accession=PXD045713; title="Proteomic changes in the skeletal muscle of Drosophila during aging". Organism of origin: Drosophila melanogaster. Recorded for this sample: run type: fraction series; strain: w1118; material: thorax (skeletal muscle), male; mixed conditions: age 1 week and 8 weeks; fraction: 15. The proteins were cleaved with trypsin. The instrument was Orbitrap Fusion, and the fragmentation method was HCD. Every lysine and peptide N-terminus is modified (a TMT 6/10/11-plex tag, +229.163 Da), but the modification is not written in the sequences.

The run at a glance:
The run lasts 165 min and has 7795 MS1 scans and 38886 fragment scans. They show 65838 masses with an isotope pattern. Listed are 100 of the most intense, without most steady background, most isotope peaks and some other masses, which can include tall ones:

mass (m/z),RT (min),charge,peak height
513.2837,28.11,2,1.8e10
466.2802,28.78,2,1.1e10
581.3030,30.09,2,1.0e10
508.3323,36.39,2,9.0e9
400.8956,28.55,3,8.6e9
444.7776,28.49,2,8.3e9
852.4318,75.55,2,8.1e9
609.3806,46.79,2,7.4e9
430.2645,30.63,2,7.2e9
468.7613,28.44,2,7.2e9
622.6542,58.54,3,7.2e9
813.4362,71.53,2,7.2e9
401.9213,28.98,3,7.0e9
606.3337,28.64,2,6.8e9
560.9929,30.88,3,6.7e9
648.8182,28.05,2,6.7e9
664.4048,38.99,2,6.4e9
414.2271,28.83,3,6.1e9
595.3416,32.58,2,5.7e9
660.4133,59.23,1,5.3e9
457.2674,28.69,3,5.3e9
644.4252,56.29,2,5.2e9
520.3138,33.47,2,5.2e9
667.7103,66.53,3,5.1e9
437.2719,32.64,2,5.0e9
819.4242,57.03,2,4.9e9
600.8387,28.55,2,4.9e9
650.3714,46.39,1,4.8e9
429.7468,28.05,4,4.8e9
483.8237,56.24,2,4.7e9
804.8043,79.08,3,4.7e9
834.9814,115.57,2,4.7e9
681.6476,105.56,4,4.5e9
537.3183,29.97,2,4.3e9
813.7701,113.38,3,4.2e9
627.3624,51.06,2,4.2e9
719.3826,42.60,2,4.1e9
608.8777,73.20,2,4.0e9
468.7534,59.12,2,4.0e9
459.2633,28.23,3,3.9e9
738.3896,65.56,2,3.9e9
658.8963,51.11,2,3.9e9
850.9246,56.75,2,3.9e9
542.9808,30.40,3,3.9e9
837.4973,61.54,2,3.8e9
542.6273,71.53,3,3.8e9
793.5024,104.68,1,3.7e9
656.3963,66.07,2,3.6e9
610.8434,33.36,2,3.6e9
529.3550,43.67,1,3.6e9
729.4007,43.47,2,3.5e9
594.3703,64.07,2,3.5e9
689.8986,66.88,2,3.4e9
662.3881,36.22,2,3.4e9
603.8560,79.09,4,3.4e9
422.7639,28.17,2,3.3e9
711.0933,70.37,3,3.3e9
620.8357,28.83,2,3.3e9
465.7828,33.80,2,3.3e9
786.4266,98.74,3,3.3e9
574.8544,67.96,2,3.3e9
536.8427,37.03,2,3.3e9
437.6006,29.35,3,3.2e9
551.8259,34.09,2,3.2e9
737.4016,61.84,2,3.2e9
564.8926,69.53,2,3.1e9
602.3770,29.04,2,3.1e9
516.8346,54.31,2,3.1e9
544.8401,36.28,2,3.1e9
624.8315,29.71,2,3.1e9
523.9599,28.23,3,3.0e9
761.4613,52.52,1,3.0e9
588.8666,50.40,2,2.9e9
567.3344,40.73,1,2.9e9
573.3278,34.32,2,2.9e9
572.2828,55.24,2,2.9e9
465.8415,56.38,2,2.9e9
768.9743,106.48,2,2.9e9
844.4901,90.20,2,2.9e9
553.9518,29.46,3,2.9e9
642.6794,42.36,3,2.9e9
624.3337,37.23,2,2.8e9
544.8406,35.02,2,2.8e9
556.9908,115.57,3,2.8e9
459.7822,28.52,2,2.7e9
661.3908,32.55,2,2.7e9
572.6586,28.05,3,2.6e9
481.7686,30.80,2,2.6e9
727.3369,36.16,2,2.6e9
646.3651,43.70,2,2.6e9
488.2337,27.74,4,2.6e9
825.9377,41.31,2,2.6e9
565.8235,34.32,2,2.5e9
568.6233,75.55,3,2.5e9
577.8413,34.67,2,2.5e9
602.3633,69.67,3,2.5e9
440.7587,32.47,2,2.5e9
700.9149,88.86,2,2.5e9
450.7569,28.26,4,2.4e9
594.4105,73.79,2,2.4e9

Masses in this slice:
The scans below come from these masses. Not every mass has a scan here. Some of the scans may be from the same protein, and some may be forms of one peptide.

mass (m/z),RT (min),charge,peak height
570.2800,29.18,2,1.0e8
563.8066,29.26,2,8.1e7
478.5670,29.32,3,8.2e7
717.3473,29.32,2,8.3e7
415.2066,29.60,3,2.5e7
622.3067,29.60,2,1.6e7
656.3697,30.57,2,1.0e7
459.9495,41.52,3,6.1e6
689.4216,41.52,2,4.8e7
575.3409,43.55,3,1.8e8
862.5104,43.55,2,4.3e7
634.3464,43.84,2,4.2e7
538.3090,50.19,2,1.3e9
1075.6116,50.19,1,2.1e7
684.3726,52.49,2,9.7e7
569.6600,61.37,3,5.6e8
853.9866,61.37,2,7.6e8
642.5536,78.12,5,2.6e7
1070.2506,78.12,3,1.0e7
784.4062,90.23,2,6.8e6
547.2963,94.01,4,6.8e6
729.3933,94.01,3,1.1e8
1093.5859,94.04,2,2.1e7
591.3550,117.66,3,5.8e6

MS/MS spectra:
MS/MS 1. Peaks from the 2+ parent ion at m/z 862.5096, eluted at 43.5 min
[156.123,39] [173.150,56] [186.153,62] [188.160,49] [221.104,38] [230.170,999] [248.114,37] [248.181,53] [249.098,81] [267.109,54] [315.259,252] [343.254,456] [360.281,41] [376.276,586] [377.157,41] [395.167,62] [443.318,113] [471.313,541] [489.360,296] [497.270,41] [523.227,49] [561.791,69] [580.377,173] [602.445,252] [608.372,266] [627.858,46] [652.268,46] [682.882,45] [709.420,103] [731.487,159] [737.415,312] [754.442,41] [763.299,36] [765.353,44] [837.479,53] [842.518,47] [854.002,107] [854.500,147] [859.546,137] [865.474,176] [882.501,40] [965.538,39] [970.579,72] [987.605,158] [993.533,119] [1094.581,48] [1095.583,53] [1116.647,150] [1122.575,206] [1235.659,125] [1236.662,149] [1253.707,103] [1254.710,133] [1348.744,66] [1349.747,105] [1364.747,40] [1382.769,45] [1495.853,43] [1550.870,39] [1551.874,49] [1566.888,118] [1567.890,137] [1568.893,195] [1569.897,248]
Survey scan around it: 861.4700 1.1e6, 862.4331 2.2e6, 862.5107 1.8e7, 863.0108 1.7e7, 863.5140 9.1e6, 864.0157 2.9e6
Explained peaks:
* 376.276 = y1 +K
* 489.360 = y2 +L
* 602.445 = y3 +L
* 731.487 = y4 +E
* 859.546 = y5 +Q
* 987.605 = y6 +Q
* 1116.647 = y7 +E
* 1253.707 = y8 +H
* 343.254 = b1 +L
* 471.313 = b2 +Q
* 608.372 = b3 +H
* 737.415 = b4 +E
* 865.474 = b5 +Q
* 993.533 = b6 +Q
* 497.270 = b6²⁺
* 1122.575 = b7 +E
* 561.791 = b7²⁺
* 1235.659 = b8 +L
* 1348.744 = b9 +L
* 842.518 = y5-NH3
* 970.579 = y6-NH3
* 1364.747 = y9-NH3
* 315.259 = a1
* 443.318 = a2
* 580.377 = a3
* 709.420 = a4
* 837.479 = a5
* 965.538 = a6
* 1094.581 = a7
* 854.002 = precursor-NH3²⁺
* 249.098 = int. HE-H2O
* 267.109 = int. HE
* 377.157 = int. QHE-H2O
* 395.167 = int. QHE
* 523.227 = int. QHEQ
* 230.170 = whole tag
* 854.500 = precursor-NH3²⁺+i
* 1095.583 = a7+i
* 1236.662 = b8+i
* 1254.710 = y8+i
* 1349.747 = b9+i
Sequences that fit:
1. LQHEQQELLK | 99%
Protein: Protein Obscurin (Obsc, A8DYP0)

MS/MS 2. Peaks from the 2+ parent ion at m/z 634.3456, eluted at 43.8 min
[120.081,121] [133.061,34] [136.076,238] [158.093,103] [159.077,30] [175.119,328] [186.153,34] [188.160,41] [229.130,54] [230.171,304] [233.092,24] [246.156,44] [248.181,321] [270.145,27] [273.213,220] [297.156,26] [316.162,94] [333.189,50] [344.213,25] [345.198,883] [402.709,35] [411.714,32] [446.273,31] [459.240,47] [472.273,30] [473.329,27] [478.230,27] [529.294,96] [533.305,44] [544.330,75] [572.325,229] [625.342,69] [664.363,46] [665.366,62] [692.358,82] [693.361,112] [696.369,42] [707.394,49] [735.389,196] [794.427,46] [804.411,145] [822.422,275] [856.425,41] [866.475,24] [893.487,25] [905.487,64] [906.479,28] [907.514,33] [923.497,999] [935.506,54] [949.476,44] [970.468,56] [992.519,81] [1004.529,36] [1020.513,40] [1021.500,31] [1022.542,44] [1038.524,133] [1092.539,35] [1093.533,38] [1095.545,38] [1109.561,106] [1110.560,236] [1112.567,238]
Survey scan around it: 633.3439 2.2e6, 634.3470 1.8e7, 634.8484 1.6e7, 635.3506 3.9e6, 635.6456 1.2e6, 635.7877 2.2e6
Explained peaks:
* 175.119 = y1 +R
* 246.156 = y2 +A
* 333.189 = y3 +S
* 446.273 = y4 +I
* 533.305 = y5 +S
* 696.369 = y6 +Y
* 866.475 = y8 +GL
* 923.497 = y9 +G
* 345.198 = b1 +D
* 459.240 = b3 +GG
* 572.325 = b4 +L
* 735.389 = b5 +Y
* 822.422 = b6 +S
* 935.506 = b7 +I
* 1022.542 = b8 +S
* 158.093 = y1-NH3
* 229.130 = y2-NH3
* 316.162 = y3-NH3
* 905.487 = y9-H2O
* 906.479 = y9-NH3
* 804.411 = b6-H2O
* 1004.529 = b8-H2O
* 544.330 = a4
* 707.394 = a5
* 794.427 = a6
* 907.514 = a7
* 625.342 = precursor-H2O²⁺
* 159.077 = int. SA
* 136.076 = Imm-Y
* 230.171 = whole tag
Sequences that fit:
1. DGGLYSISAR | 99%
Protein: Protein Obscurin (Obsc, A8DYP0)

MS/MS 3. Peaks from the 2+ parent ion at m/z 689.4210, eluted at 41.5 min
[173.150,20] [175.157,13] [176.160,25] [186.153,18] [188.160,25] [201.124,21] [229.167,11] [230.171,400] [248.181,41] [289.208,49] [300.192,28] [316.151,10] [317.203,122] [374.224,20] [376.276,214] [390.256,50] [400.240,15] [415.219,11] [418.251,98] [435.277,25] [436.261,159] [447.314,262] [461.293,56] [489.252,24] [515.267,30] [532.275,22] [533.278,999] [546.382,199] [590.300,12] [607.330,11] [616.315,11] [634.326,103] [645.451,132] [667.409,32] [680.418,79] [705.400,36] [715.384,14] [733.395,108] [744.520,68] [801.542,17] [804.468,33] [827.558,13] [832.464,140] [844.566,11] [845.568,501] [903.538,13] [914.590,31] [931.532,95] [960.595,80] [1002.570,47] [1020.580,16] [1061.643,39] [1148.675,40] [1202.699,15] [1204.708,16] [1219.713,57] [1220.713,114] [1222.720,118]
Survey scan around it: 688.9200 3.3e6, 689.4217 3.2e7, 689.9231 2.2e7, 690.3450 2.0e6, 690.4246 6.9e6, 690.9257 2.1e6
Explained peaks:
* 376.276 = y1 +K
* 447.314 = y2 +A
* 546.382 = y3 +V
* 645.451 = y4 +V
* 744.520 = y5 +V
* 845.568 = y6 +T
* 960.595 = y7 +D
* 1061.643 = y8 +T
* 317.203 = b1 +S
* 418.251 = b2 +T
* 533.278 = b3 +D
* 634.326 = b4 +T
* 733.395 = b5 +V
* 832.464 = b6 +V
* 931.532 = b7 +V
* 1002.570 = b8 +A
* 827.558 = y6-H2O
* 400.240 = b2-H2O
* 515.267 = b3-H2O
* 616.315 = b4-H2O
* 715.384 = b5-H2O
* 289.208 = a1
* 390.256 = a2
* 705.400 = a5
* 804.468 = a6
* 903.538 = a7
* 680.418 = precursor-H2O²⁺
* 201.124 = int. TV
* 300.192 = int. TVV
* 316.151 = int. DTV
* 415.219 = int. DTVV
* 230.171 = whole tag
Sequences that fit:
1. STDTVVVAK | 99%
Protein: Protein Obscurin (Obsc, A8DYP0)

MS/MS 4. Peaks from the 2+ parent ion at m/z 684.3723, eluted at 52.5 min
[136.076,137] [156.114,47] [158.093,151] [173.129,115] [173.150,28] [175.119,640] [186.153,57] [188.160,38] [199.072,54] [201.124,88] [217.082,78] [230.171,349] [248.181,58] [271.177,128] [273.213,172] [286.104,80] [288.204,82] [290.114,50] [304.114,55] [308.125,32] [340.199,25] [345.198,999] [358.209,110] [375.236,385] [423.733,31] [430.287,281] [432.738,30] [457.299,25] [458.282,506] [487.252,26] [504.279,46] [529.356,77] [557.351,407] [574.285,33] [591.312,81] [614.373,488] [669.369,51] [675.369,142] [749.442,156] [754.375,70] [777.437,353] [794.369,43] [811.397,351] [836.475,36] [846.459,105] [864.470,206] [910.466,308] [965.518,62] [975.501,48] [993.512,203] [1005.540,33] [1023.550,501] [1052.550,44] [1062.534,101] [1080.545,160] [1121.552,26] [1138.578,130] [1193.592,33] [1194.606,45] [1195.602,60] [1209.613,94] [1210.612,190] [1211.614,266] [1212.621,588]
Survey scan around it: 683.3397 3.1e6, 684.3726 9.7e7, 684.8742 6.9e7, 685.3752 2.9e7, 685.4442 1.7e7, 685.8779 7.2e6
Explained peaks:
* 175.119 = y1 +R
* 288.204 = y2 +L
* 375.236 = y3 +S
* 504.279 = y4 +E
* 591.312 = y5 +S
* 754.375 = y6 +Y
* 811.397 = y7 +G
* 910.466 = y8 +V
* 1023.550 = y9 +I
* 345.198 = b1 +D
* 458.282 = b2 +I
* 557.351 = b3 +V
* 614.373 = b4 +G
* 777.437 = b5 +Y
* 864.470 = b6 +S
* 993.512 = b7 +E
* 1080.545 = b8 +S
* 158.093 = y1-NH3
* 271.177 = y2-NH3
* 358.209 = y3-NH3
* 487.252 = y4-NH3
* 574.285 = y5-NH3
* 794.369 = y7-NH3
* 1005.540 = y9-H2O
* 846.459 = b6-H2O
* 975.501 = b7-H2O
* 1062.534 = b8-H2O
* 430.287 = a2
* 529.356 = a3
* 749.442 = a5
* 836.475 = a6
* 965.518 = a7
* 1052.550 = a8
* 675.369 = precursor-H2O²⁺
* 173.129 = int. SL-CO
* 199.072 = int. SE-H2O
* 201.124 = int. SL
* 217.082 = int. SE
* 286.104 = int. SES-H2O
* 290.114 = int. GYS-H2O
* 304.114 = int. SES
* 308.125 = int. GYS
* 136.076 = Imm-Y
* 230.171 = whole tag
Sequences that fit:
1. DIVGYSESLR | 99%
Protein: Protein Obscurin (Obsc, A8DYP0)

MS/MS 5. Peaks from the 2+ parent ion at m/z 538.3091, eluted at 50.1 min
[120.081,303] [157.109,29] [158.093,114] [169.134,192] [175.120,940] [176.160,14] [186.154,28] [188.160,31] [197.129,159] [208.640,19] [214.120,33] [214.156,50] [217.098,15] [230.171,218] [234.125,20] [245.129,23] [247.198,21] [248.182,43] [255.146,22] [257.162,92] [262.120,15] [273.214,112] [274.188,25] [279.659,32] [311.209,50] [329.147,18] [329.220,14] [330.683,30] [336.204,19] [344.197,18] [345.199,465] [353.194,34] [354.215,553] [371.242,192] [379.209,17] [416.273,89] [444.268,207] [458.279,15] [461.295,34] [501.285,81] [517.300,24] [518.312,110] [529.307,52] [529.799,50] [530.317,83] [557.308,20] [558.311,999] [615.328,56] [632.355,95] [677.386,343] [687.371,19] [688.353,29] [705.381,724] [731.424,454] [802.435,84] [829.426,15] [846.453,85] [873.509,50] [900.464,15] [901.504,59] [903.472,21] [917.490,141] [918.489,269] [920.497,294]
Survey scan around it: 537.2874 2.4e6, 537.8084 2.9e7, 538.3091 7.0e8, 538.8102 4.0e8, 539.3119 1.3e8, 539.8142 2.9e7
Explained peaks:
* 175.120 = y1 +R
* 274.188 = y2 +V
* 371.242 = y3 +P
* 518.312 = y4 +F
* 632.355 = y5 +N
* 731.424 = y6 +V
* 345.199 = b1 +D
* 444.268 = b2 +V
* 558.311 = b3 +N
* 705.381 = b4 +F
* 802.435 = b5 +P
* 901.504 = b6 +V
* 157.109 = y1-H2O
* 158.093 = y1-NH3
* 257.162 = y2-NH3
* 354.215 = y3-NH3
* 501.285 = y4-NH3
* 615.328 = y5-NH3
* 687.371 = b4-H2O
* 688.353 = b4-NH3
* 416.273 = a2
* 530.317 = a3
* 677.386 = a4
* 873.509 = a6
* 529.307 = precursor-H2O²⁺
* 529.799 = precursor-NH3²⁺
* 169.134 = int. PV-CO
* 197.129 = int. PV
* 214.120 = int. VN
* 234.125 = int. NF-CO
* 245.129 = int. FP
* 262.120 = int. NF
* 344.197 = int. FPV
* 120.081 = Imm-F
* 230.171 = whole tag
Sequences that fit:
1. DVNFPVR | 99%
Protein: Protein Obscurin (Obsc, A8DYP0)

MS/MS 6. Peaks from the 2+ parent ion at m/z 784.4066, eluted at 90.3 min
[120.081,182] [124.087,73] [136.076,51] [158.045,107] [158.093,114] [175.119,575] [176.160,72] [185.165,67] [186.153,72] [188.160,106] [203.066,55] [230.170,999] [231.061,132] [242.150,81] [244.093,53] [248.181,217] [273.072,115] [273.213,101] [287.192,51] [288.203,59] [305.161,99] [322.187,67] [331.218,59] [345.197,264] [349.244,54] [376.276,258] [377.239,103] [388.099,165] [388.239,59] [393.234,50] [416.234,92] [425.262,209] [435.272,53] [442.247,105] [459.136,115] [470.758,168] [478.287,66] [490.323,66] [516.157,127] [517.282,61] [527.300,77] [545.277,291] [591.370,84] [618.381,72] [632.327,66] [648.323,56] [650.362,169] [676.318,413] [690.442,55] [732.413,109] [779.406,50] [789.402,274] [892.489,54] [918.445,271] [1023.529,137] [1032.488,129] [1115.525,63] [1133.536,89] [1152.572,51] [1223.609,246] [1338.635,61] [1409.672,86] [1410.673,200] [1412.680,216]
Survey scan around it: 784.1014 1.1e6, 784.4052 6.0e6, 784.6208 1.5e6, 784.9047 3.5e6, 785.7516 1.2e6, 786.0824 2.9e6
Explained peaks:
* 175.119 = y1 +R
* 322.187 = y2 +F
* 435.272 = y3 +L
* 650.362 = y5 +NT
* 779.406 = y6 +E
* 892.489 = y7 +I
* 1023.529 = y8 +M
* 1152.572 = y9 +E
* 1223.609 = y10 +A
* 345.197 = b1 +D
* 416.234 = b2 +A
* 545.277 = b3 +E
* 676.318 = b4 +M
* 789.402 = b5 +I
* 918.445 = b6 +E
* 1032.488 = b7 +N
* 1133.536 = b8 +T
* 158.093 = y1-NH3
* 305.161 = y2-NH3
* 1115.525 = b8-H2O
* 388.239 = a2
* 517.282 = a3
* 648.323 = a4
* 244.093 = int. EN
* 120.081 = Imm-F
* 230.170 = whole tag
Sequences that fit:
1. DAEMIENTLFR | 99%
Protein: Protein Obscurin (Obsc, A8DYP0)

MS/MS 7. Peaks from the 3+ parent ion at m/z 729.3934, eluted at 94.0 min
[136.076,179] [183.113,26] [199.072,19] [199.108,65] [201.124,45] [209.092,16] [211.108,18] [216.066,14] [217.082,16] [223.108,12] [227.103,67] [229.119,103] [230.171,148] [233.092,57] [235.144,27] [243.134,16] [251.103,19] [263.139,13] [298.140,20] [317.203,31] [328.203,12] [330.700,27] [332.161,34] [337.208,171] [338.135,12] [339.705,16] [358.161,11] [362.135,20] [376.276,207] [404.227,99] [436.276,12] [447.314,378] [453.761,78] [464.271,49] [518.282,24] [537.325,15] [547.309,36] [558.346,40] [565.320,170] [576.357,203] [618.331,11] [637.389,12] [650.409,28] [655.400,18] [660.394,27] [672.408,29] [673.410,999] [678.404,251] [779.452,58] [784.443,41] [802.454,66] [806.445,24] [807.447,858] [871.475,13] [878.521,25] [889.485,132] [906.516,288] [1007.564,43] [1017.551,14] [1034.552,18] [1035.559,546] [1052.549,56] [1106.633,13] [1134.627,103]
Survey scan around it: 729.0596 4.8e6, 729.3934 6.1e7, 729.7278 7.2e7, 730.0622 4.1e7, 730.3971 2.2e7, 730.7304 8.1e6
Explained peaks:
* 376.276 = y1 +K
* 447.314 = y2 +A
* 576.357 = y3 +E
* 673.410 = y4 +P
* 337.208 = y4²⁺
* 802.454 = y5 +E
* 889.485 = y6 +S
* 1052.549 = y7 +Y
* 317.203 = b1 +S
* 464.271 = b2 +F
* 565.320 = b3 +T
* 678.404 = b4 +L
* 807.447 = b5 +E
* 906.516 = b6 +V
* 1035.559 = b7 +E
* 1134.627 = b8 +V
* 558.346 = y3-H2O
* 655.400 = y4-H2O
* 328.203 = y4-H2O²⁺
* 784.443 = y5-H2O
* 871.475 = y6-H2O
* 547.309 = b3-H2O
* 660.394 = b4-H2O
* 1017.551 = b7-H2O
* 436.276 = a2
* 537.325 = a3
* 650.409 = a4
* 779.452 = a5
* 878.521 = a6
* 1007.564 = a7
* 1106.633 = a8
* 199.072 = int. SE-H2O
* 199.108 = int. EP-CO
* 201.124 = int. EV-CO
* 209.092 = int. EP-H2O
* 211.108 = int. EV-H2O
* 217.082 = int. SE
* 223.108 = int. YS-CO
* 227.103 = int. EP
* 229.119 = int. EV
* 233.092 = int. YS-H2O
* 235.144 = int. VY-CO
* 243.134 = int. LE
* 251.103 = int. YS
* 263.139 = int. VY
* 298.140 = int. PEA
* 358.161 = int. EVE
* 136.076 = Imm-Y
* 230.171 = whole tag
Sequences that fit:
1. SFTLEVEVYSEPEAK | 99%
Protein: Protein Obscurin (Obsc, A8DYP0)

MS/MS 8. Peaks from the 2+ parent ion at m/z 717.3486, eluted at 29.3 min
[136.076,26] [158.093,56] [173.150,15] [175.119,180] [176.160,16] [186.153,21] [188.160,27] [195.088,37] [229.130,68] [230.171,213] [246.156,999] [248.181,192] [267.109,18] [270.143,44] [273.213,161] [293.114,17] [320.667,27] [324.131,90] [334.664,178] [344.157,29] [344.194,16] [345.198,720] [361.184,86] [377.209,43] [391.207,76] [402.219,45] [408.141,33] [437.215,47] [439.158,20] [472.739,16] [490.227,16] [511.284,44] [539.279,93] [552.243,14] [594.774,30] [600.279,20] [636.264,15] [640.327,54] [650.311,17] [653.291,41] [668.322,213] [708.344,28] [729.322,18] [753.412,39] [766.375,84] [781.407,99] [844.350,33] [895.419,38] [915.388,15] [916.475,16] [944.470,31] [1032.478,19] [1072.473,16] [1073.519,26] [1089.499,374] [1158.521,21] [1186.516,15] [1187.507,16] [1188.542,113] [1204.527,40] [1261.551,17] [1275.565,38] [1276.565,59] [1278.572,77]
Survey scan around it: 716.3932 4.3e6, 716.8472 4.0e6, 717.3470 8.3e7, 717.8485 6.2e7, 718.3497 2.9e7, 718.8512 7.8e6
Explained peaks:
* 175.119 = y1 +R
* 246.156 = y2 +A
* 361.184 = y3 +D
* 490.227 = y4 +E
* 653.291 = y5 +Y
* 766.375 = y6 +I
* 895.419 = y7 +E
* 1032.478 = y8 +H
* 1089.499 = y9 +G
* 345.198 = b1 +D
* 402.219 = b2 +G
* 539.279 = b3 +H
* 668.322 = b4 +E
* 781.407 = b5 +I
* 391.207 = b5²⁺
* 944.470 = b6 +Y
* 472.739 = b6²⁺
* 1073.519 = b7 +E
* 1188.542 = b8 +D
* 594.774 = b8²⁺
* 158.093 = y1-NH3
* 229.130 = y2-NH3
* 344.157 = y3-NH3
* 636.264 = y5-NH3
* 1072.473 = y9-NH3
* 650.311 = b4-H2O
* 511.284 = a3
* 640.327 = a4
* 753.412 = a5
* 916.475 = a6
* 708.344 = precursor-H2O²⁺
* 195.088 = int. GH
* 267.109 = int. HE
* 293.114 = int. YE
* 324.131 = int. GHE
* 408.141 = int. YED
* 437.215 = int. GHEI
* 136.076 = Imm-Y
* 230.171 = whole tag
Sequences that fit:
1. DGHEIYEDAR | 99%
Protein: Protein Obscurin (Obsc, A8DYP0)

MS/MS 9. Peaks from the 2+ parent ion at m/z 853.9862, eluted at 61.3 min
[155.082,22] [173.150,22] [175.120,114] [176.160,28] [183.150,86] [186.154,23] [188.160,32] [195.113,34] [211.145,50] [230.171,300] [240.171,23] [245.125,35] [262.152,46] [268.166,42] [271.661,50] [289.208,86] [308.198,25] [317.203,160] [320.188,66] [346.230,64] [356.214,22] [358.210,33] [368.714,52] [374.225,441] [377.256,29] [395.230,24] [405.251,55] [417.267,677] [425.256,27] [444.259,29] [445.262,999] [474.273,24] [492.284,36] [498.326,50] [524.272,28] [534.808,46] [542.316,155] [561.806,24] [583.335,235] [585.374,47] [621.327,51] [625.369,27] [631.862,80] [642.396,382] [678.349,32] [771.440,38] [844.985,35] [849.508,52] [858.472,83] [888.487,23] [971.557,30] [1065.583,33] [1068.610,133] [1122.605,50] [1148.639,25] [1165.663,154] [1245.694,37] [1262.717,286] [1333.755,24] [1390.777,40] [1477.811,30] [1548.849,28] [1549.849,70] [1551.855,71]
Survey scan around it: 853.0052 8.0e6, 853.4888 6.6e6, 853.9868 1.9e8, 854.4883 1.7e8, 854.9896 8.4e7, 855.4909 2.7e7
Explained peaks:
* 175.120 = y1 +R
* 262.152 = y2 +S
* 585.374 = y5 +PII
* 642.396 = y6 +G
* 771.440 = y7 +E
* 858.472 = y8 +S
* 971.557 = y9 +L
* 1068.610 = y10 +P
* 534.808 = y10²⁺
* 1165.663 = y11 +P
* 583.335 = y11²⁺
* 1262.717 = y12 +P
* 631.862 = y12²⁺
* 1333.755 = y13 +A
* 1390.777 = y14 +G
* 317.203 = b1 +S
* 374.225 = b2 +G
* 445.262 = b3 +A
* 542.316 = b4 +P
* 849.508 = b7 +PPL
* 1065.583 = b9 +SE
* 1122.605 = b10 +G
* 245.125 = y2-NH3
* 358.210 = y3-NH3
* 625.369 = y6-NH3
* 1148.639 = y11-NH3
* 1245.694 = y12-NH3
* 356.214 = b2-H2O
* 289.208 = a1
* 346.230 = a2
* 417.267 = a3
* 844.985 = precursor-H2O²⁺
* 155.082 = int. GP
* 183.150 = int. PL-CO
* 195.113 = int. PP
* 211.145 = int. PL
* 268.166 = int. GPI
* 308.198 = int. PPL
* 395.230 = int. PPLS
* 405.251 = int. PPPL
* 492.284 = int. PPPLS
* 524.272 = int. PPLSE
* 621.327 = int. PPPLSE
* 230.171 = whole tag
Sequences that fit:
1. SGAPPPLSEGPIISR | 99%
Protein: Protein Obscurin (Obsc, A8DYP0)

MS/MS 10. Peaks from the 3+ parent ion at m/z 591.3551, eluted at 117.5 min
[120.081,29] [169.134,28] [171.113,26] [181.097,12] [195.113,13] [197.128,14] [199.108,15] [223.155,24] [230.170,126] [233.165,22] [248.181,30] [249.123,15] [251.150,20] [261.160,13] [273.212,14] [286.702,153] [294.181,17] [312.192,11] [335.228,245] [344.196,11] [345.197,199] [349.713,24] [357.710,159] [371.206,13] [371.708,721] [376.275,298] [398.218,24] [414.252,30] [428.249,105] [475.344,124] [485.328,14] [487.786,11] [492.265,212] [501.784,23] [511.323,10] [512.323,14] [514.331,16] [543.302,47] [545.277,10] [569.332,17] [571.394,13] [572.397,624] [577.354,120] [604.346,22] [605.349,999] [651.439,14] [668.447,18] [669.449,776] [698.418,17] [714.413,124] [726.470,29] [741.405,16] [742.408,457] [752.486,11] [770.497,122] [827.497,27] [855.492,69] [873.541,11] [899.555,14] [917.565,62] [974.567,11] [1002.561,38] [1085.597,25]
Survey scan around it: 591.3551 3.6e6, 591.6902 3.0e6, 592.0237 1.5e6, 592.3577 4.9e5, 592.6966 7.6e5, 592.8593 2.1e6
Explained peaks:
* 376.275 = y1 +K
* 475.344 = y2 +V
* 572.397 = y3 +P
* 286.702 = y3²⁺
* 669.449 = y4 +P
* 335.228 = y4²⁺
* 770.497 = y5 +T
* 917.565 = y6 +F
* 345.197 = b1 +D
* 492.265 = b2 +F
* 605.349 = b3 +L
* 742.408 = b4 +H
* 371.708 = b4²⁺
* 855.492 = b5 +I
* 428.249 = b5²⁺
* 1002.561 = b6 +F
* 501.784 = b6²⁺
* 651.439 = y4-H2O
* 752.486 = y5-H2O
* 899.555 = y6-H2O
* 1085.597 = b7-H2O
* 543.302 = b7-H2O²⁺
* 577.354 = a3
* 714.413 = a4
* 827.497 = a5
* 974.567 = a6
* 169.134 = int. PV-CO
* 171.113 = int. TP-CO
* 181.097 = int. TP-H2O
* 195.113 = int. PP
* 197.128 = int. PV
* 199.108 = int. TP
* 223.155 = int. LH-CO
* 233.165 = int. FL-CO
* 249.123 = int. FT
* 251.150 = int. LH
* 261.160 = int. FL
* 294.181 = int. PPV
* 398.218 = int. FLH
* 120.081 = Imm-F
* 230.170 = whole tag
Sequences that fit:
1. DFLHIFTPPVK | 99%
Protein: Protein Obscurin (Obsc, A8DYP0)

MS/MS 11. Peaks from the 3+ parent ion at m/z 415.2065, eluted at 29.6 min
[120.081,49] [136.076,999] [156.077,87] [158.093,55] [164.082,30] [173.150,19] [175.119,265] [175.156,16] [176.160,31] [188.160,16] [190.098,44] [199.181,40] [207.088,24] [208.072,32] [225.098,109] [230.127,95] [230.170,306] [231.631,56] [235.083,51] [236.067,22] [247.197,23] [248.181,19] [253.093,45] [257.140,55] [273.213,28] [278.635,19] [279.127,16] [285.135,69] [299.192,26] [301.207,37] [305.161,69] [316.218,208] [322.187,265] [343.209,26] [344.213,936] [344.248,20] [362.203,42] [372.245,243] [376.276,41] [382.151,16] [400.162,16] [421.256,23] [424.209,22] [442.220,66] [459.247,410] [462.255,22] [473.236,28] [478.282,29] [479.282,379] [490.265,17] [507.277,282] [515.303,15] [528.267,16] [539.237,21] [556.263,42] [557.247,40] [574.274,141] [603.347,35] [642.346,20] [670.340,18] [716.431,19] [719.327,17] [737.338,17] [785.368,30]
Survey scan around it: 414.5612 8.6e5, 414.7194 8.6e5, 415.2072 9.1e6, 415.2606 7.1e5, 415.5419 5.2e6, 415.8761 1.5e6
Explained peaks:
* 175.119 = y1 +R
* 322.187 = y2 +F
* 459.247 = y3 +H
* 230.127 = y3²⁺
* 574.274 = y4 +D
* 737.338 = y5 +Y
* 344.213 = b1 +N
* 507.277 = b2 +Y
* 670.340 = b3 +Y
* 785.368 = b4 +D
* 158.093 = y1-NH3
* 305.161 = y2-NH3
* 442.220 = y3-NH3
* 556.263 = y4-H2O
* 557.247 = y4-NH3
* 278.635 = y4-H2O²⁺
* 279.127 = y4-NH3²⁺
* 719.327 = y5-H2O
* 316.218 = a1
* 479.282 = a2
* 642.346 = a3
* 225.098 = int. DH-CO
* 253.093 = int. DH
* 257.140 = int. HF-CO
* 285.135 = int. HF
* 400.162 = int. DHF
* 120.081 = Imm-F
* 136.076 = Imm-Y
* 230.170 = whole tag
Sequences that fit:
1. NYYDHFR | 99%
Protein: Protein Obscurin (Obsc, A8DYP0)

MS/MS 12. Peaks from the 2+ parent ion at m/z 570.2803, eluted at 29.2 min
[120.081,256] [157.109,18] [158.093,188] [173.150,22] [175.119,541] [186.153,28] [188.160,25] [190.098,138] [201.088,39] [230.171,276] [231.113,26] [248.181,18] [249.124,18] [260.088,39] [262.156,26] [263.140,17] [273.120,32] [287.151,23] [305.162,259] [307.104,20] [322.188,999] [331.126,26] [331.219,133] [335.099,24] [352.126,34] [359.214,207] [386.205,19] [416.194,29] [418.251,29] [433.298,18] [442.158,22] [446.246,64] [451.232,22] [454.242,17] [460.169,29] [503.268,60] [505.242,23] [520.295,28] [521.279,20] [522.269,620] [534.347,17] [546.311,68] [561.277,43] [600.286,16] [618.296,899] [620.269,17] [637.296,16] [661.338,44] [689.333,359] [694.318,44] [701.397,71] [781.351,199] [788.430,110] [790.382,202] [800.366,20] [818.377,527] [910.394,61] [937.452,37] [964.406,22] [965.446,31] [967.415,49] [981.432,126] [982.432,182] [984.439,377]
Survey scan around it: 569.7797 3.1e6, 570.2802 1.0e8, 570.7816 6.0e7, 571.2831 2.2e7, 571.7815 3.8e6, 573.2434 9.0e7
Explained peaks:
* 175.119 = y1 +R
* 322.188 = y2 +F
* 451.232 = y3 +E
* 522.269 = y4 +A
* 637.296 = y5 +D
* 694.318 = y6 +G
* 781.351 = y7 +S
* 359.214 = b1 +E
* 446.246 = b2 +S
* 503.268 = b3 +G
* 618.296 = b4 +D
* 689.333 = b5 +A
* 818.377 = b6 +E
* 965.446 = b7 +F
* 157.109 = y1-H2O
* 158.093 = y1-NH3
* 305.162 = y2-NH3
* 505.242 = y4-NH3
* 620.269 = y5-NH3
* 600.286 = b4-H2O
* 800.366 = b6-H2O
* 331.219 = a1
* 418.251 = a2
* 661.338 = a5
* 790.382 = a6
* 937.452 = a7
* 561.277 = precursor-H2O²⁺
* 201.088 = int. AE
* 260.088 = int. SGD
* 331.126 = int. SGDA
* 120.081 = Imm-F
* 230.171 = whole tag
Sequences that fit:
1. ESGDAEFR | 99%
Protein: Protein Obscurin (Obsc, A8DYP0)

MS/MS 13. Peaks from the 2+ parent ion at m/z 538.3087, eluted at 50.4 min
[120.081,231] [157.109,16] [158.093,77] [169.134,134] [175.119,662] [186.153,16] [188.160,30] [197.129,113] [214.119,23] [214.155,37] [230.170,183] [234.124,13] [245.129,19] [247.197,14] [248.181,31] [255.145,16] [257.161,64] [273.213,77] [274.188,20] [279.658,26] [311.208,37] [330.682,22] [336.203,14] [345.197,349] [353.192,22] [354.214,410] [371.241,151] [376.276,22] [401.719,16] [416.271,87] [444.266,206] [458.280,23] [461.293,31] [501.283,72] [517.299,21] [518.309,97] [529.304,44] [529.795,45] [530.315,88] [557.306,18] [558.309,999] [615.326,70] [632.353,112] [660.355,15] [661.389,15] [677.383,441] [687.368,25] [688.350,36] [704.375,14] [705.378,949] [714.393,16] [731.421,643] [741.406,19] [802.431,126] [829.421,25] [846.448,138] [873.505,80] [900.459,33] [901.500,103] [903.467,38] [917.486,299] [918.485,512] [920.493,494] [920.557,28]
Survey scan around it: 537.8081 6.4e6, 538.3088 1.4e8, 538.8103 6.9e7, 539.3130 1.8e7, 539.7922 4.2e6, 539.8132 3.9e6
The same precursor as scan 5 and at about the same time. Recurring here: scan 5's b5, b6, y1, y2, y3, y4, y5 and y6.
Explained peaks:
* 175.119 = y1 +R
* 274.188 = y2 +V
* 371.241 = y3 +P
* 518.309 = y4 +F
* 632.353 = y5 +N
* 731.421 = y6 +V
* 345.197 = b1 +D
* 444.266 = b2 +V
* 558.309 = b3 +N
* 705.378 = b4 +F
* 802.431 = b5 +P
* 901.500 = b6 +V
* 157.109 = y1-H2O
* 158.093 = y1-NH3
* 257.161 = y2-NH3
* 354.214 = y3-NH3
* 501.283 = y4-NH3
* 615.326 = y5-NH3
* 714.393 = y6-NH3
* 687.368 = b4-H2O
* 688.350 = b4-NH3
* 416.271 = a2
* 530.315 = a3
* 677.383 = a4
* 873.505 = a6
* 529.304 = precursor-H2O²⁺
* 529.795 = precursor-NH3²⁺
* 169.134 = int. PV-CO
* 197.129 = int. PV
* 214.119 = int. VN
* 245.129 = int. FP
* 120.081 = Imm-F
* 230.170 = whole tag
Sequences that fit:
1. DVNFPVR | 99%
Protein: Protein Obscurin (Obsc, A8DYP0)

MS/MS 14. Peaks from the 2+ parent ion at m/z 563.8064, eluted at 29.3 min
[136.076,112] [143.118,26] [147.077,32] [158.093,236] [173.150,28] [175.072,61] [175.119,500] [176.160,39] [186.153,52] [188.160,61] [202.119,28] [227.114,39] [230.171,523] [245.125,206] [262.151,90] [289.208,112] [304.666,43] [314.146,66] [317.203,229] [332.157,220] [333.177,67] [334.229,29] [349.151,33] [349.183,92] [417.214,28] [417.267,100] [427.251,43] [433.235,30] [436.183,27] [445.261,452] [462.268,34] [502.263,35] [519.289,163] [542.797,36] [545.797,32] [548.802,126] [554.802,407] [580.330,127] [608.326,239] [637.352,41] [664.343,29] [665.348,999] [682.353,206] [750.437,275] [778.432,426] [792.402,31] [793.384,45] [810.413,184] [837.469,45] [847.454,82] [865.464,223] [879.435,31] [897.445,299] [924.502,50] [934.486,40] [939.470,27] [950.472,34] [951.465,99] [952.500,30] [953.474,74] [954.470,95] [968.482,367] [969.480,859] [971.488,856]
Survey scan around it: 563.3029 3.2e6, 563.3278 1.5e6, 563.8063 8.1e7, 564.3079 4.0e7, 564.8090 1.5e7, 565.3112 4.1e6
Explained peaks:
* 175.119 = y1 +R
* 262.151 = y2 +S
* 349.183 = y3 +S
* 462.268 = y4 +I
* 519.289 = y5 +G
* 682.353 = y6 +Y
* 810.413 = y7 +Q
* 317.203 = b1 +S
* 445.261 = b2 +Q
* 608.326 = b3 +Y
* 665.348 = b4 +G
* 778.432 = b5 +I
* 865.464 = b6 +S
* 952.500 = b7 +S
* 158.093 = y1-NH3
* 245.125 = y2-NH3
* 332.157 = y3-NH3
* 502.263 = y5-NH3
* 664.343 = y6-H2O
* 792.402 = y7-H2O
* 793.384 = y7-NH3
* 427.251 = b2-H2O
* 847.454 = b6-H2O
* 934.486 = b7-H2O
* 289.208 = a1
* 417.267 = a2
* 580.330 = a3
* 637.352 = a4
* 750.437 = a5
* 837.469 = a6
* 924.502 = a7
* 554.802 = precursor-H2O²⁺
* 147.077 = int. SS-CO
* 175.072 = int. SS
* 349.151 = int. QYG
* 136.076 = Imm-Y
* 230.171 = whole tag
Sequences that fit:
1. SQYGISSR | 99%
Protein: Protein Obscurin (Obsc, A8DYP0)

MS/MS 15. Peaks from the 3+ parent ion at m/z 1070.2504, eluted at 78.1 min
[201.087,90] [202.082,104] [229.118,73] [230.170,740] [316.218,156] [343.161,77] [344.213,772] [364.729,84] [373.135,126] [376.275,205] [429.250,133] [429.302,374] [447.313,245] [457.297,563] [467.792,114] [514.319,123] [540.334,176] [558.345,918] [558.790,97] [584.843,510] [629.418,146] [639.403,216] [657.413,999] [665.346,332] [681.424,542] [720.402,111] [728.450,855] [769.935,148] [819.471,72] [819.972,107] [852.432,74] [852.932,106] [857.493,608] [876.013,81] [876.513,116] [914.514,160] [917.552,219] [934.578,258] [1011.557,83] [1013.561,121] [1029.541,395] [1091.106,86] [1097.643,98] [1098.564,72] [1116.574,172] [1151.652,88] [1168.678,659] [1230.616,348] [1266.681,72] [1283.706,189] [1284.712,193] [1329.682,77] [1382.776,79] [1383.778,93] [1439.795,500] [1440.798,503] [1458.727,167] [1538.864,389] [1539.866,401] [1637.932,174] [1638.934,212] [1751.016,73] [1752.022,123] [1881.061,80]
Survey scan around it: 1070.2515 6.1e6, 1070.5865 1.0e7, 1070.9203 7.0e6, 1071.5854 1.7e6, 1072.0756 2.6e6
Explained peaks:
* 376.275 = y1 +K
* 447.313 = y2 +A
* 681.424 = y4 +PH
* 934.578 = y6 +PR
* 467.792 = y6²⁺
* 1097.643 = y7 +Y
* 1168.678 = y8 +A
* 584.843 = y8²⁺
* 1283.706 = y9 +D
* 1382.776 = y10 +V
* 1439.795 = y11 +G
* 720.402 = y11²⁺
* 1538.864 = y12 +V
* 769.935 = y12²⁺
* 1637.932 = y13 +V
* 819.471 = y13²⁺
* 1751.016 = y14 +L
* 876.013 = y14²⁺
* 344.213 = b1 +N
* 457.297 = b2 +I
* 558.345 = b3 +T
* 657.413 = b4 +V
* 728.450 = b5 +A
* 857.493 = b6 +E
* 914.514 = b7 +G
* 1029.541 = b8 +D
* 1116.574 = b9 +S
* 1230.616 = b10 +N
* 1329.682 = b11 +V
* 1458.727 = b12 +E
* 917.552 = y6-NH3
* 1151.652 = y8-NH3
* 1266.681 = y9-NH3
* 540.334 = b3-H2O
* 639.403 = b4-H2O
* 1098.564 = b9-H2O
* 316.218 = a1
* 429.302 = a2
* 629.418 = a4
* 201.087 = int. AE
* 202.082 = int. SN
* 229.118 = int. VE
* 343.161 = int. NVE
* 373.135 = int. AEGD
* 230.170 = whole tag
* 819.972 = y13²⁺+i
* 876.513 = y14²⁺+i
* 1284.712 = y9+i
* 1383.778 = y10+i
* 1440.798 = y11+i
* 1539.866 = y12+i
* 1638.934 = y13+i
* 1752.022 = y14+i
Sequences that fit:
1. NITVAEGDSNVELVVGVDAYPRPHAK | 99%
Protein: Protein Obscurin (Obsc, A8DYP0)

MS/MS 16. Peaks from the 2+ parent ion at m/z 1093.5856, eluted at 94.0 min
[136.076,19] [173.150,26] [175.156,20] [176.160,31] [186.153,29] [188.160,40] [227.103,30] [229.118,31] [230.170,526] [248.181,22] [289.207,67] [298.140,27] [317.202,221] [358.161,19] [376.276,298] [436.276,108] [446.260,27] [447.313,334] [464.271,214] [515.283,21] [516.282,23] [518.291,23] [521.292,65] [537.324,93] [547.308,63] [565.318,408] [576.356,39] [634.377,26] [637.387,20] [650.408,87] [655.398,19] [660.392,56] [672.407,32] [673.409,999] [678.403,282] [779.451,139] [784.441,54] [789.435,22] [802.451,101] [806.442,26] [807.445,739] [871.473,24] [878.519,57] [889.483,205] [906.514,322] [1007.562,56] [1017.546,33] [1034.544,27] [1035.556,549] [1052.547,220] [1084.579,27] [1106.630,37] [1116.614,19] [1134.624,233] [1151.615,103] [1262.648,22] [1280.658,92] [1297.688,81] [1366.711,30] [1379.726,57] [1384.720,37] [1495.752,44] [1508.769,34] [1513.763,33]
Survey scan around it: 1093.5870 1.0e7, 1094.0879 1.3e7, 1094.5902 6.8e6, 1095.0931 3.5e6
Same neutral mass as scan 7, at another charge and at about the same time. The peaks in common include scan 7's b8, y1, y2, y3, y4, y5, y6 and y7.
Explained peaks:
* 376.276 = y1 +K
* 447.313 = y2 +A
* 576.356 = y3 +E
* 673.409 = y4 +P
* 802.451 = y5 +E
* 889.483 = y6 +S
* 1052.547 = y7 +Y
* 1151.615 = y8 +V
* 1280.658 = y9 +E
* 1379.726 = y10 +V
* 1508.769 = y11 +E
* 317.202 = b1 +S
* 464.271 = b2 +F
* 565.318 = b3 +T
* 678.403 = b4 +L
* 807.445 = b5 +E
* 906.514 = b6 +V
* 1035.556 = b7 +E
* 1134.624 = b8 +V
* 1297.688 = b9 +Y
* 1384.720 = b10 +S
* 1513.763 = b11 +E
* 655.398 = y4-H2O
* 784.441 = y5-H2O
* 871.473 = y6-H2O
* 1034.544 = y7-H2O
* 1262.648 = y9-H2O
* 446.260 = b2-H2O
* 547.308 = b3-H2O
* 660.392 = b4-H2O
* 789.435 = b5-H2O
* 1017.546 = b7-H2O
* 1116.614 = b8-H2O
* 1366.711 = b10-H2O
* 1495.752 = b11-H2O
* 289.207 = a1
* 436.276 = a2
* 537.324 = a3
* 650.408 = a4
* 779.451 = a5
* 878.519 = a6
* 1007.562 = a7
* 1106.630 = a8
* 1084.579 = precursor-H2O²⁺
* 227.103 = int. EP
* 229.118 = int. EV
* 298.140 = int. PEA
* 358.161 = int. EVE
* 136.076 = Imm-Y
* 230.170 = whole tag
Sequences that fit:
1. SFTLEVEVYSEPEAK | 99%
Protein: Protein Obscurin (Obsc, A8DYP0)

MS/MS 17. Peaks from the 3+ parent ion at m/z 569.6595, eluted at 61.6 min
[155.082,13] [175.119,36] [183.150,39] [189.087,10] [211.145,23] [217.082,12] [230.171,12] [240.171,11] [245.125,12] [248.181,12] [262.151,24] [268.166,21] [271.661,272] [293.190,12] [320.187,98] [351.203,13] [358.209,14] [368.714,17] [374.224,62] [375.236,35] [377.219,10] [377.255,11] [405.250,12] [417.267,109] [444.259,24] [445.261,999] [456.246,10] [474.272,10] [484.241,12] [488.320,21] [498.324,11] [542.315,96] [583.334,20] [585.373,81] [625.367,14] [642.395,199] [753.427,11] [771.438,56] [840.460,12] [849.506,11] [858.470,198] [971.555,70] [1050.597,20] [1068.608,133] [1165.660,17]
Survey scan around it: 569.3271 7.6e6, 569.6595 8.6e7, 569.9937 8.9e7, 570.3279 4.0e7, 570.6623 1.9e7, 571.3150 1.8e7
Same neutral mass as scan 9, in a different charge state and at about the same time. Recurring here: scan 9's y5, y6, y7, y8, y9, y10, y11 and y11²⁺.
Explained peaks:
* 175.119 = y1 +R
* 262.151 = y2 +S
* 375.236 = y3 +I
* 488.320 = y4 +I
* 585.373 = y5 +P
* 293.190 = y5²⁺
* 642.395 = y6 +G
* 771.438 = y7 +E
* 858.470 = y8 +S
* 971.555 = y9 +L
* 1068.608 = y10 +P
* 1165.660 = y11 +P
* 583.334 = y11²⁺
* 374.224 = b2 +SG
* 445.261 = b3 +A
* 542.315 = b4 +P
* 849.506 = b7 +PPL
* 245.125 = y2-NH3
* 358.209 = y3-NH3
* 625.367 = y6-NH3
* 753.427 = y7-H2O
* 377.219 = y7-H2O²⁺
* 840.460 = y8-H2O
* 1050.597 = y10-H2O
* 417.267 = a3
* 155.082 = int. GP
* 183.150 = int. PL-CO
* 189.087 = int. SE-CO
* 211.145 = int. PL
* 217.082 = int. SE
* 268.166 = int. GPI
* 405.250 = int. PPPL
* 484.241 = int. PLSEG
* 230.171 = whole tag
Sequences that fit:
1. SGAPPPLSEGPIISR | 99%
Protein: Protein Obscurin (Obsc, A8DYP0)

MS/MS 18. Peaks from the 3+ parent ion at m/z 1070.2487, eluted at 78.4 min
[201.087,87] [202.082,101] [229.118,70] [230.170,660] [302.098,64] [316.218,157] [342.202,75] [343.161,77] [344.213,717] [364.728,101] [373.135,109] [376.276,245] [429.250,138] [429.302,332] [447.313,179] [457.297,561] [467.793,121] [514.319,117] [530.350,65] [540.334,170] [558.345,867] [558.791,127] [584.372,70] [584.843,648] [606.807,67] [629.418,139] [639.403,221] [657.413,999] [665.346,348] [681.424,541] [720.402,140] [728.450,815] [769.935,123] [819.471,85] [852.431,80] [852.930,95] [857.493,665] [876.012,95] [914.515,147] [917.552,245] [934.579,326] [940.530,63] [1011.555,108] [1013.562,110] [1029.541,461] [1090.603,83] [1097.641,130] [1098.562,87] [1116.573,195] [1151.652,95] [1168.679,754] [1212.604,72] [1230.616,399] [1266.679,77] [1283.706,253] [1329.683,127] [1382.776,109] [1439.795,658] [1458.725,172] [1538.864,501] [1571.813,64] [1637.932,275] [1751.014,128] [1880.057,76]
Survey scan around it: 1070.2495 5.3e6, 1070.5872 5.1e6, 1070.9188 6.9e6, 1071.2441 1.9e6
The same precursor as scan 15 and at about the same time. Recurring here: that scan's y11, y11²⁺, y12, y12²⁺, y13, y13²⁺, y14 and y14²⁺.
Explained peaks:
* 376.276 = y1 +K
* 447.313 = y2 +A
* 584.372 = y3 +H
* 681.424 = y4 +P
* 934.579 = y6 +PR
* 467.793 = y6²⁺
* 1097.641 = y7 +Y
* 1168.679 = y8 +A
* 584.843 = y8²⁺
* 1283.706 = y9 +D
* 1382.776 = y10 +V
* 1439.795 = y11 +G
* 720.402 = y11²⁺
* 1538.864 = y12 +V
* 769.935 = y12²⁺
* 1637.932 = y13 +V
* 819.471 = y13²⁺
* 1751.014 = y14 +L
* 876.012 = y14²⁺
* 1880.057 = y15 +E
* 940.530 = y15²⁺
* 1090.603 = y18²⁺ +SNV
* 344.213 = b1 +N
* 457.297 = b2 +I
* 558.345 = b3 +T
* 657.413 = b4 +V
* 728.450 = b5 +A
* 857.493 = b6 +E
* 914.515 = b7 +G
* 1029.541 = b8 +D
* 1116.573 = b9 +S
* 1230.616 = b10 +N
* 1329.683 = b11 +V
* 1458.725 = b12 +E
* 1571.813 = b13 +L
* 917.552 = y6-NH3
* 1151.652 = y8-NH3
* 1266.679 = y9-NH3
* 540.334 = b3-H2O
* 639.403 = b4-H2O
* 1098.562 = b9-H2O
* 1212.604 = b10-H2O
* 316.218 = a1
* 429.302 = a2
* 530.350 = a3
* 629.418 = a4
* 201.087 = int. AE
* 202.082 = int. SN
* 229.118 = int. VE
* 302.098 = int. EGD
* 342.202 = int. VEL
* 343.161 = int. NVE
* 373.135 = int. AEGD
* 230.170 = whole tag
Sequences that fit:
1. NITVAEGDSNVELVVGVDAYPRPHAK | 99%
Protein: Protein Obscurin (Obsc, A8DYP0)

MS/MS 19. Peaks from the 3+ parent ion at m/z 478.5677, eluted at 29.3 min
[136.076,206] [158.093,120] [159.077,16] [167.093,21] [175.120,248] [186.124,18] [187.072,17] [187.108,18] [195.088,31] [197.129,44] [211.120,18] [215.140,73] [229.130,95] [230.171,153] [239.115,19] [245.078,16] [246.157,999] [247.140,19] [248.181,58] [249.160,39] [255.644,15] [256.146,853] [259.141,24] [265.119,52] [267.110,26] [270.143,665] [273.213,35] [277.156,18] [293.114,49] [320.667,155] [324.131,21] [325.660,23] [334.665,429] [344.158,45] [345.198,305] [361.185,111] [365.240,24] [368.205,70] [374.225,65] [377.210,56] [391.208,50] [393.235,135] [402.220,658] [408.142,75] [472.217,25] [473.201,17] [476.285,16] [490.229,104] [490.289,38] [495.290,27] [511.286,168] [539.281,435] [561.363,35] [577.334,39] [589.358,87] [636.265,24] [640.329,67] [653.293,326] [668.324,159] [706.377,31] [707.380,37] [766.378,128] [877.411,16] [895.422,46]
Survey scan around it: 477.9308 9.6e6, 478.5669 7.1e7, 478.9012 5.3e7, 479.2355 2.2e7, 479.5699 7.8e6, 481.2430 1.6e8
Same neutral mass as scan 8, at another charge and at about the same time. Shared peaks include that scan's b5²⁺, y1, y2, y3, y4, y5, y6 and y7.
Explained peaks:
* 175.120 = y1 +R
* 246.157 = y2 +A
* 361.185 = y3 +D
* 490.229 = y4 +E
* 653.293 = y5 +Y
* 766.378 = y6 +I
* 895.422 = y7 +E
* 345.198 = b1 +D
* 402.220 = b2 +G
* 539.281 = b3 +H
* 270.143 = b3²⁺
* 668.324 = b4 +E
* 334.665 = b4²⁺
* 391.208 = b5²⁺ +I
* 158.093 = y1-NH3
* 229.130 = y2-NH3
* 344.158 = y3-NH3
* 472.217 = y4-H2O
* 473.201 = y4-NH3
* 636.265 = y5-NH3
* 877.411 = y7-H2O
* 325.660 = b4-H2O²⁺
* 374.225 = a2
* 511.286 = a3
* 640.329 = a4
* 159.077 = int. DA-CO
* 167.093 = int. GH-CO
* 187.072 = int. DA
* 195.088 = int. GH
* 239.115 = int. HE-CO
* 245.078 = int. ED
* 249.160 = int. IY-CO
* 265.119 = int. YE-CO
* 267.110 = int. HE
* 277.156 = int. IY
* 293.114 = int. YE
* 324.131 = int. GHE
* 408.142 = int. YED
* 136.076 = Imm-Y
* 230.171 = whole tag
Sequences that fit:
1. DGHEIYEDAR | 99%
Protein: Protein Obscurin (Obsc, A8DYP0)
Probable co-eluting peptide: YPVHETTVTR, charge 3, m/z 477.93; its peaks: y4 476.285, b2 490.289, y5 577.334, b3 589.358, y6 706.377

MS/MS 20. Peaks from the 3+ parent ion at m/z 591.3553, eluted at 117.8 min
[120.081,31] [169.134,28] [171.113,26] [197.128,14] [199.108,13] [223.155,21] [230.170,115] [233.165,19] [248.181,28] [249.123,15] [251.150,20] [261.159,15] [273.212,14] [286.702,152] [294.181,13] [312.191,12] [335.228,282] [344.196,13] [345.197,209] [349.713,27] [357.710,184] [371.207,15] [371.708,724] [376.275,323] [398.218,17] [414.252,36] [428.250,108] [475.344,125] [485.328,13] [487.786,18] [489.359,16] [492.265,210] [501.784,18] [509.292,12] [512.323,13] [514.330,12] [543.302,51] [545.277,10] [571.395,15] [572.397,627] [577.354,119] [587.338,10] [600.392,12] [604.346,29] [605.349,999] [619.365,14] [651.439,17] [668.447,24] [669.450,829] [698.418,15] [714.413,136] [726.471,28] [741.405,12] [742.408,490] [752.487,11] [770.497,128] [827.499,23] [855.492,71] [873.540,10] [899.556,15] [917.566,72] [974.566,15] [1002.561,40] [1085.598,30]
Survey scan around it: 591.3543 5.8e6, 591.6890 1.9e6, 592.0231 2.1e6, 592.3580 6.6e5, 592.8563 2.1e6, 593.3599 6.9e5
Same precursor as scan 10 and at about the same time. Shared peaks include that scan's y1, y2, y3, y3²⁺, y4, y4²⁺, y5 and y6.
Explained peaks:
* 376.275 = y1 +K
* 475.344 = y2 +V
* 572.397 = y3 +P
* 286.702 = y3²⁺
* 669.450 = y4 +P
* 335.228 = y4²⁺
* 770.497 = y5 +T
* 917.566 = y6 +F
* 345.197 = b1 +D
* 492.265 = b2 +F
* 605.349 = b3 +L
* 742.408 = b4 +H
* 371.708 = b4²⁺
* 855.492 = b5 +I
* 428.250 = b5²⁺
* 1002.561 = b6 +F
* 501.784 = b6²⁺
* 651.439 = y4-H2O
* 752.487 = y5-H2O
* 899.556 = y6-H2O
* 587.338 = b3-H2O
* 1085.598 = b7-H2O
* 543.302 = b7-H2O²⁺
* 577.354 = a3
* 714.413 = a4
* 827.499 = a5
* 974.566 = a6
* 169.134 = int. PV-CO
* 171.113 = int. TP-CO
* 197.128 = int. PV
* 199.108 = int. TP
* 223.155 = int. LH-CO
* 233.165 = int. FL-CO
* 249.123 = int. FT
* 251.150 = int. LH
* 261.159 = int. FL
* 294.181 = int. PPV
* 398.218 = int. FLH
* 120.081 = Imm-F
* 230.170 = whole tag
Sequences that fit:
1. DFLHIFTPPVK | 99%
Protein: Protein Obscurin (Obsc, A8DYP0)

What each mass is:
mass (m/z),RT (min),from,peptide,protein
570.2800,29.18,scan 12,ESGDAEFR,Obsc
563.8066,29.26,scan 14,SQYGISSR,Obsc
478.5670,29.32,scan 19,DGHEIYEDAR,Obsc
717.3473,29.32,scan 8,DGHEIYEDAR,Obsc
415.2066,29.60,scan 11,NYYDHFR,Obsc
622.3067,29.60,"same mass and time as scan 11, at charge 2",NYYDHFR,Obsc
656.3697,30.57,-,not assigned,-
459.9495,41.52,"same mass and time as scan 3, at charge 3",STDTVVVAK,Obsc
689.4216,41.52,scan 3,STDTVVVAK,Obsc
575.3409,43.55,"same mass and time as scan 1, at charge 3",LQHEQQELLK,Obsc
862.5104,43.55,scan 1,LQHEQQELLK,Obsc
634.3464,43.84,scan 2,DGGLYSISAR,Obsc
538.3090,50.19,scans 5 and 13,DVNFPVR,Obsc
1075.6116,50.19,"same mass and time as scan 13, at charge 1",DVNFPVR,Obsc
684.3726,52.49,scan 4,DIVGYSESLR,Obsc
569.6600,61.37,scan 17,SGAPPPLSEGPIISR,Obsc
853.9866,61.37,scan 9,SGAPPPLSEGPIISR,Obsc
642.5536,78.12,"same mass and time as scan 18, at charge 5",NITVAEGDSNVELVVGVDAYPRPHAK,Obsc
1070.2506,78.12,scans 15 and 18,NITVAEGDSNVELVVGVDAYPRPHAK,Obsc
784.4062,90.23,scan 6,DAEMIENTLFR,Obsc
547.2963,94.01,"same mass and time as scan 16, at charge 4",SFTLEVEVYSEPEAK,Obsc
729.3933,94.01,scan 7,SFTLEVEVYSEPEAK,Obsc
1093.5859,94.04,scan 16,SFTLEVEVYSEPEAK,Obsc
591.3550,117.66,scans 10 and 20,DFLHIFTPPVK,Obsc

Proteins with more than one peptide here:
- Scans 1, 2, 3, 4, 5, 6, 7, 8, 9, 10, 11, 12, 13, 14, 15, 16, 17, 18, 19 and 20: 14 peptides of Protein Obscurin (Obsc, A8DYP0). These scans cover residues 79-86, 446-455, 677-686, 853-863, 944-951, 1131-1141, 1607-1632, 1710-1724, 1730-1739, 2830-2844, 3134-3143, 3461-3467, 3556-3562 and 3918-3926 of its 4218 residues.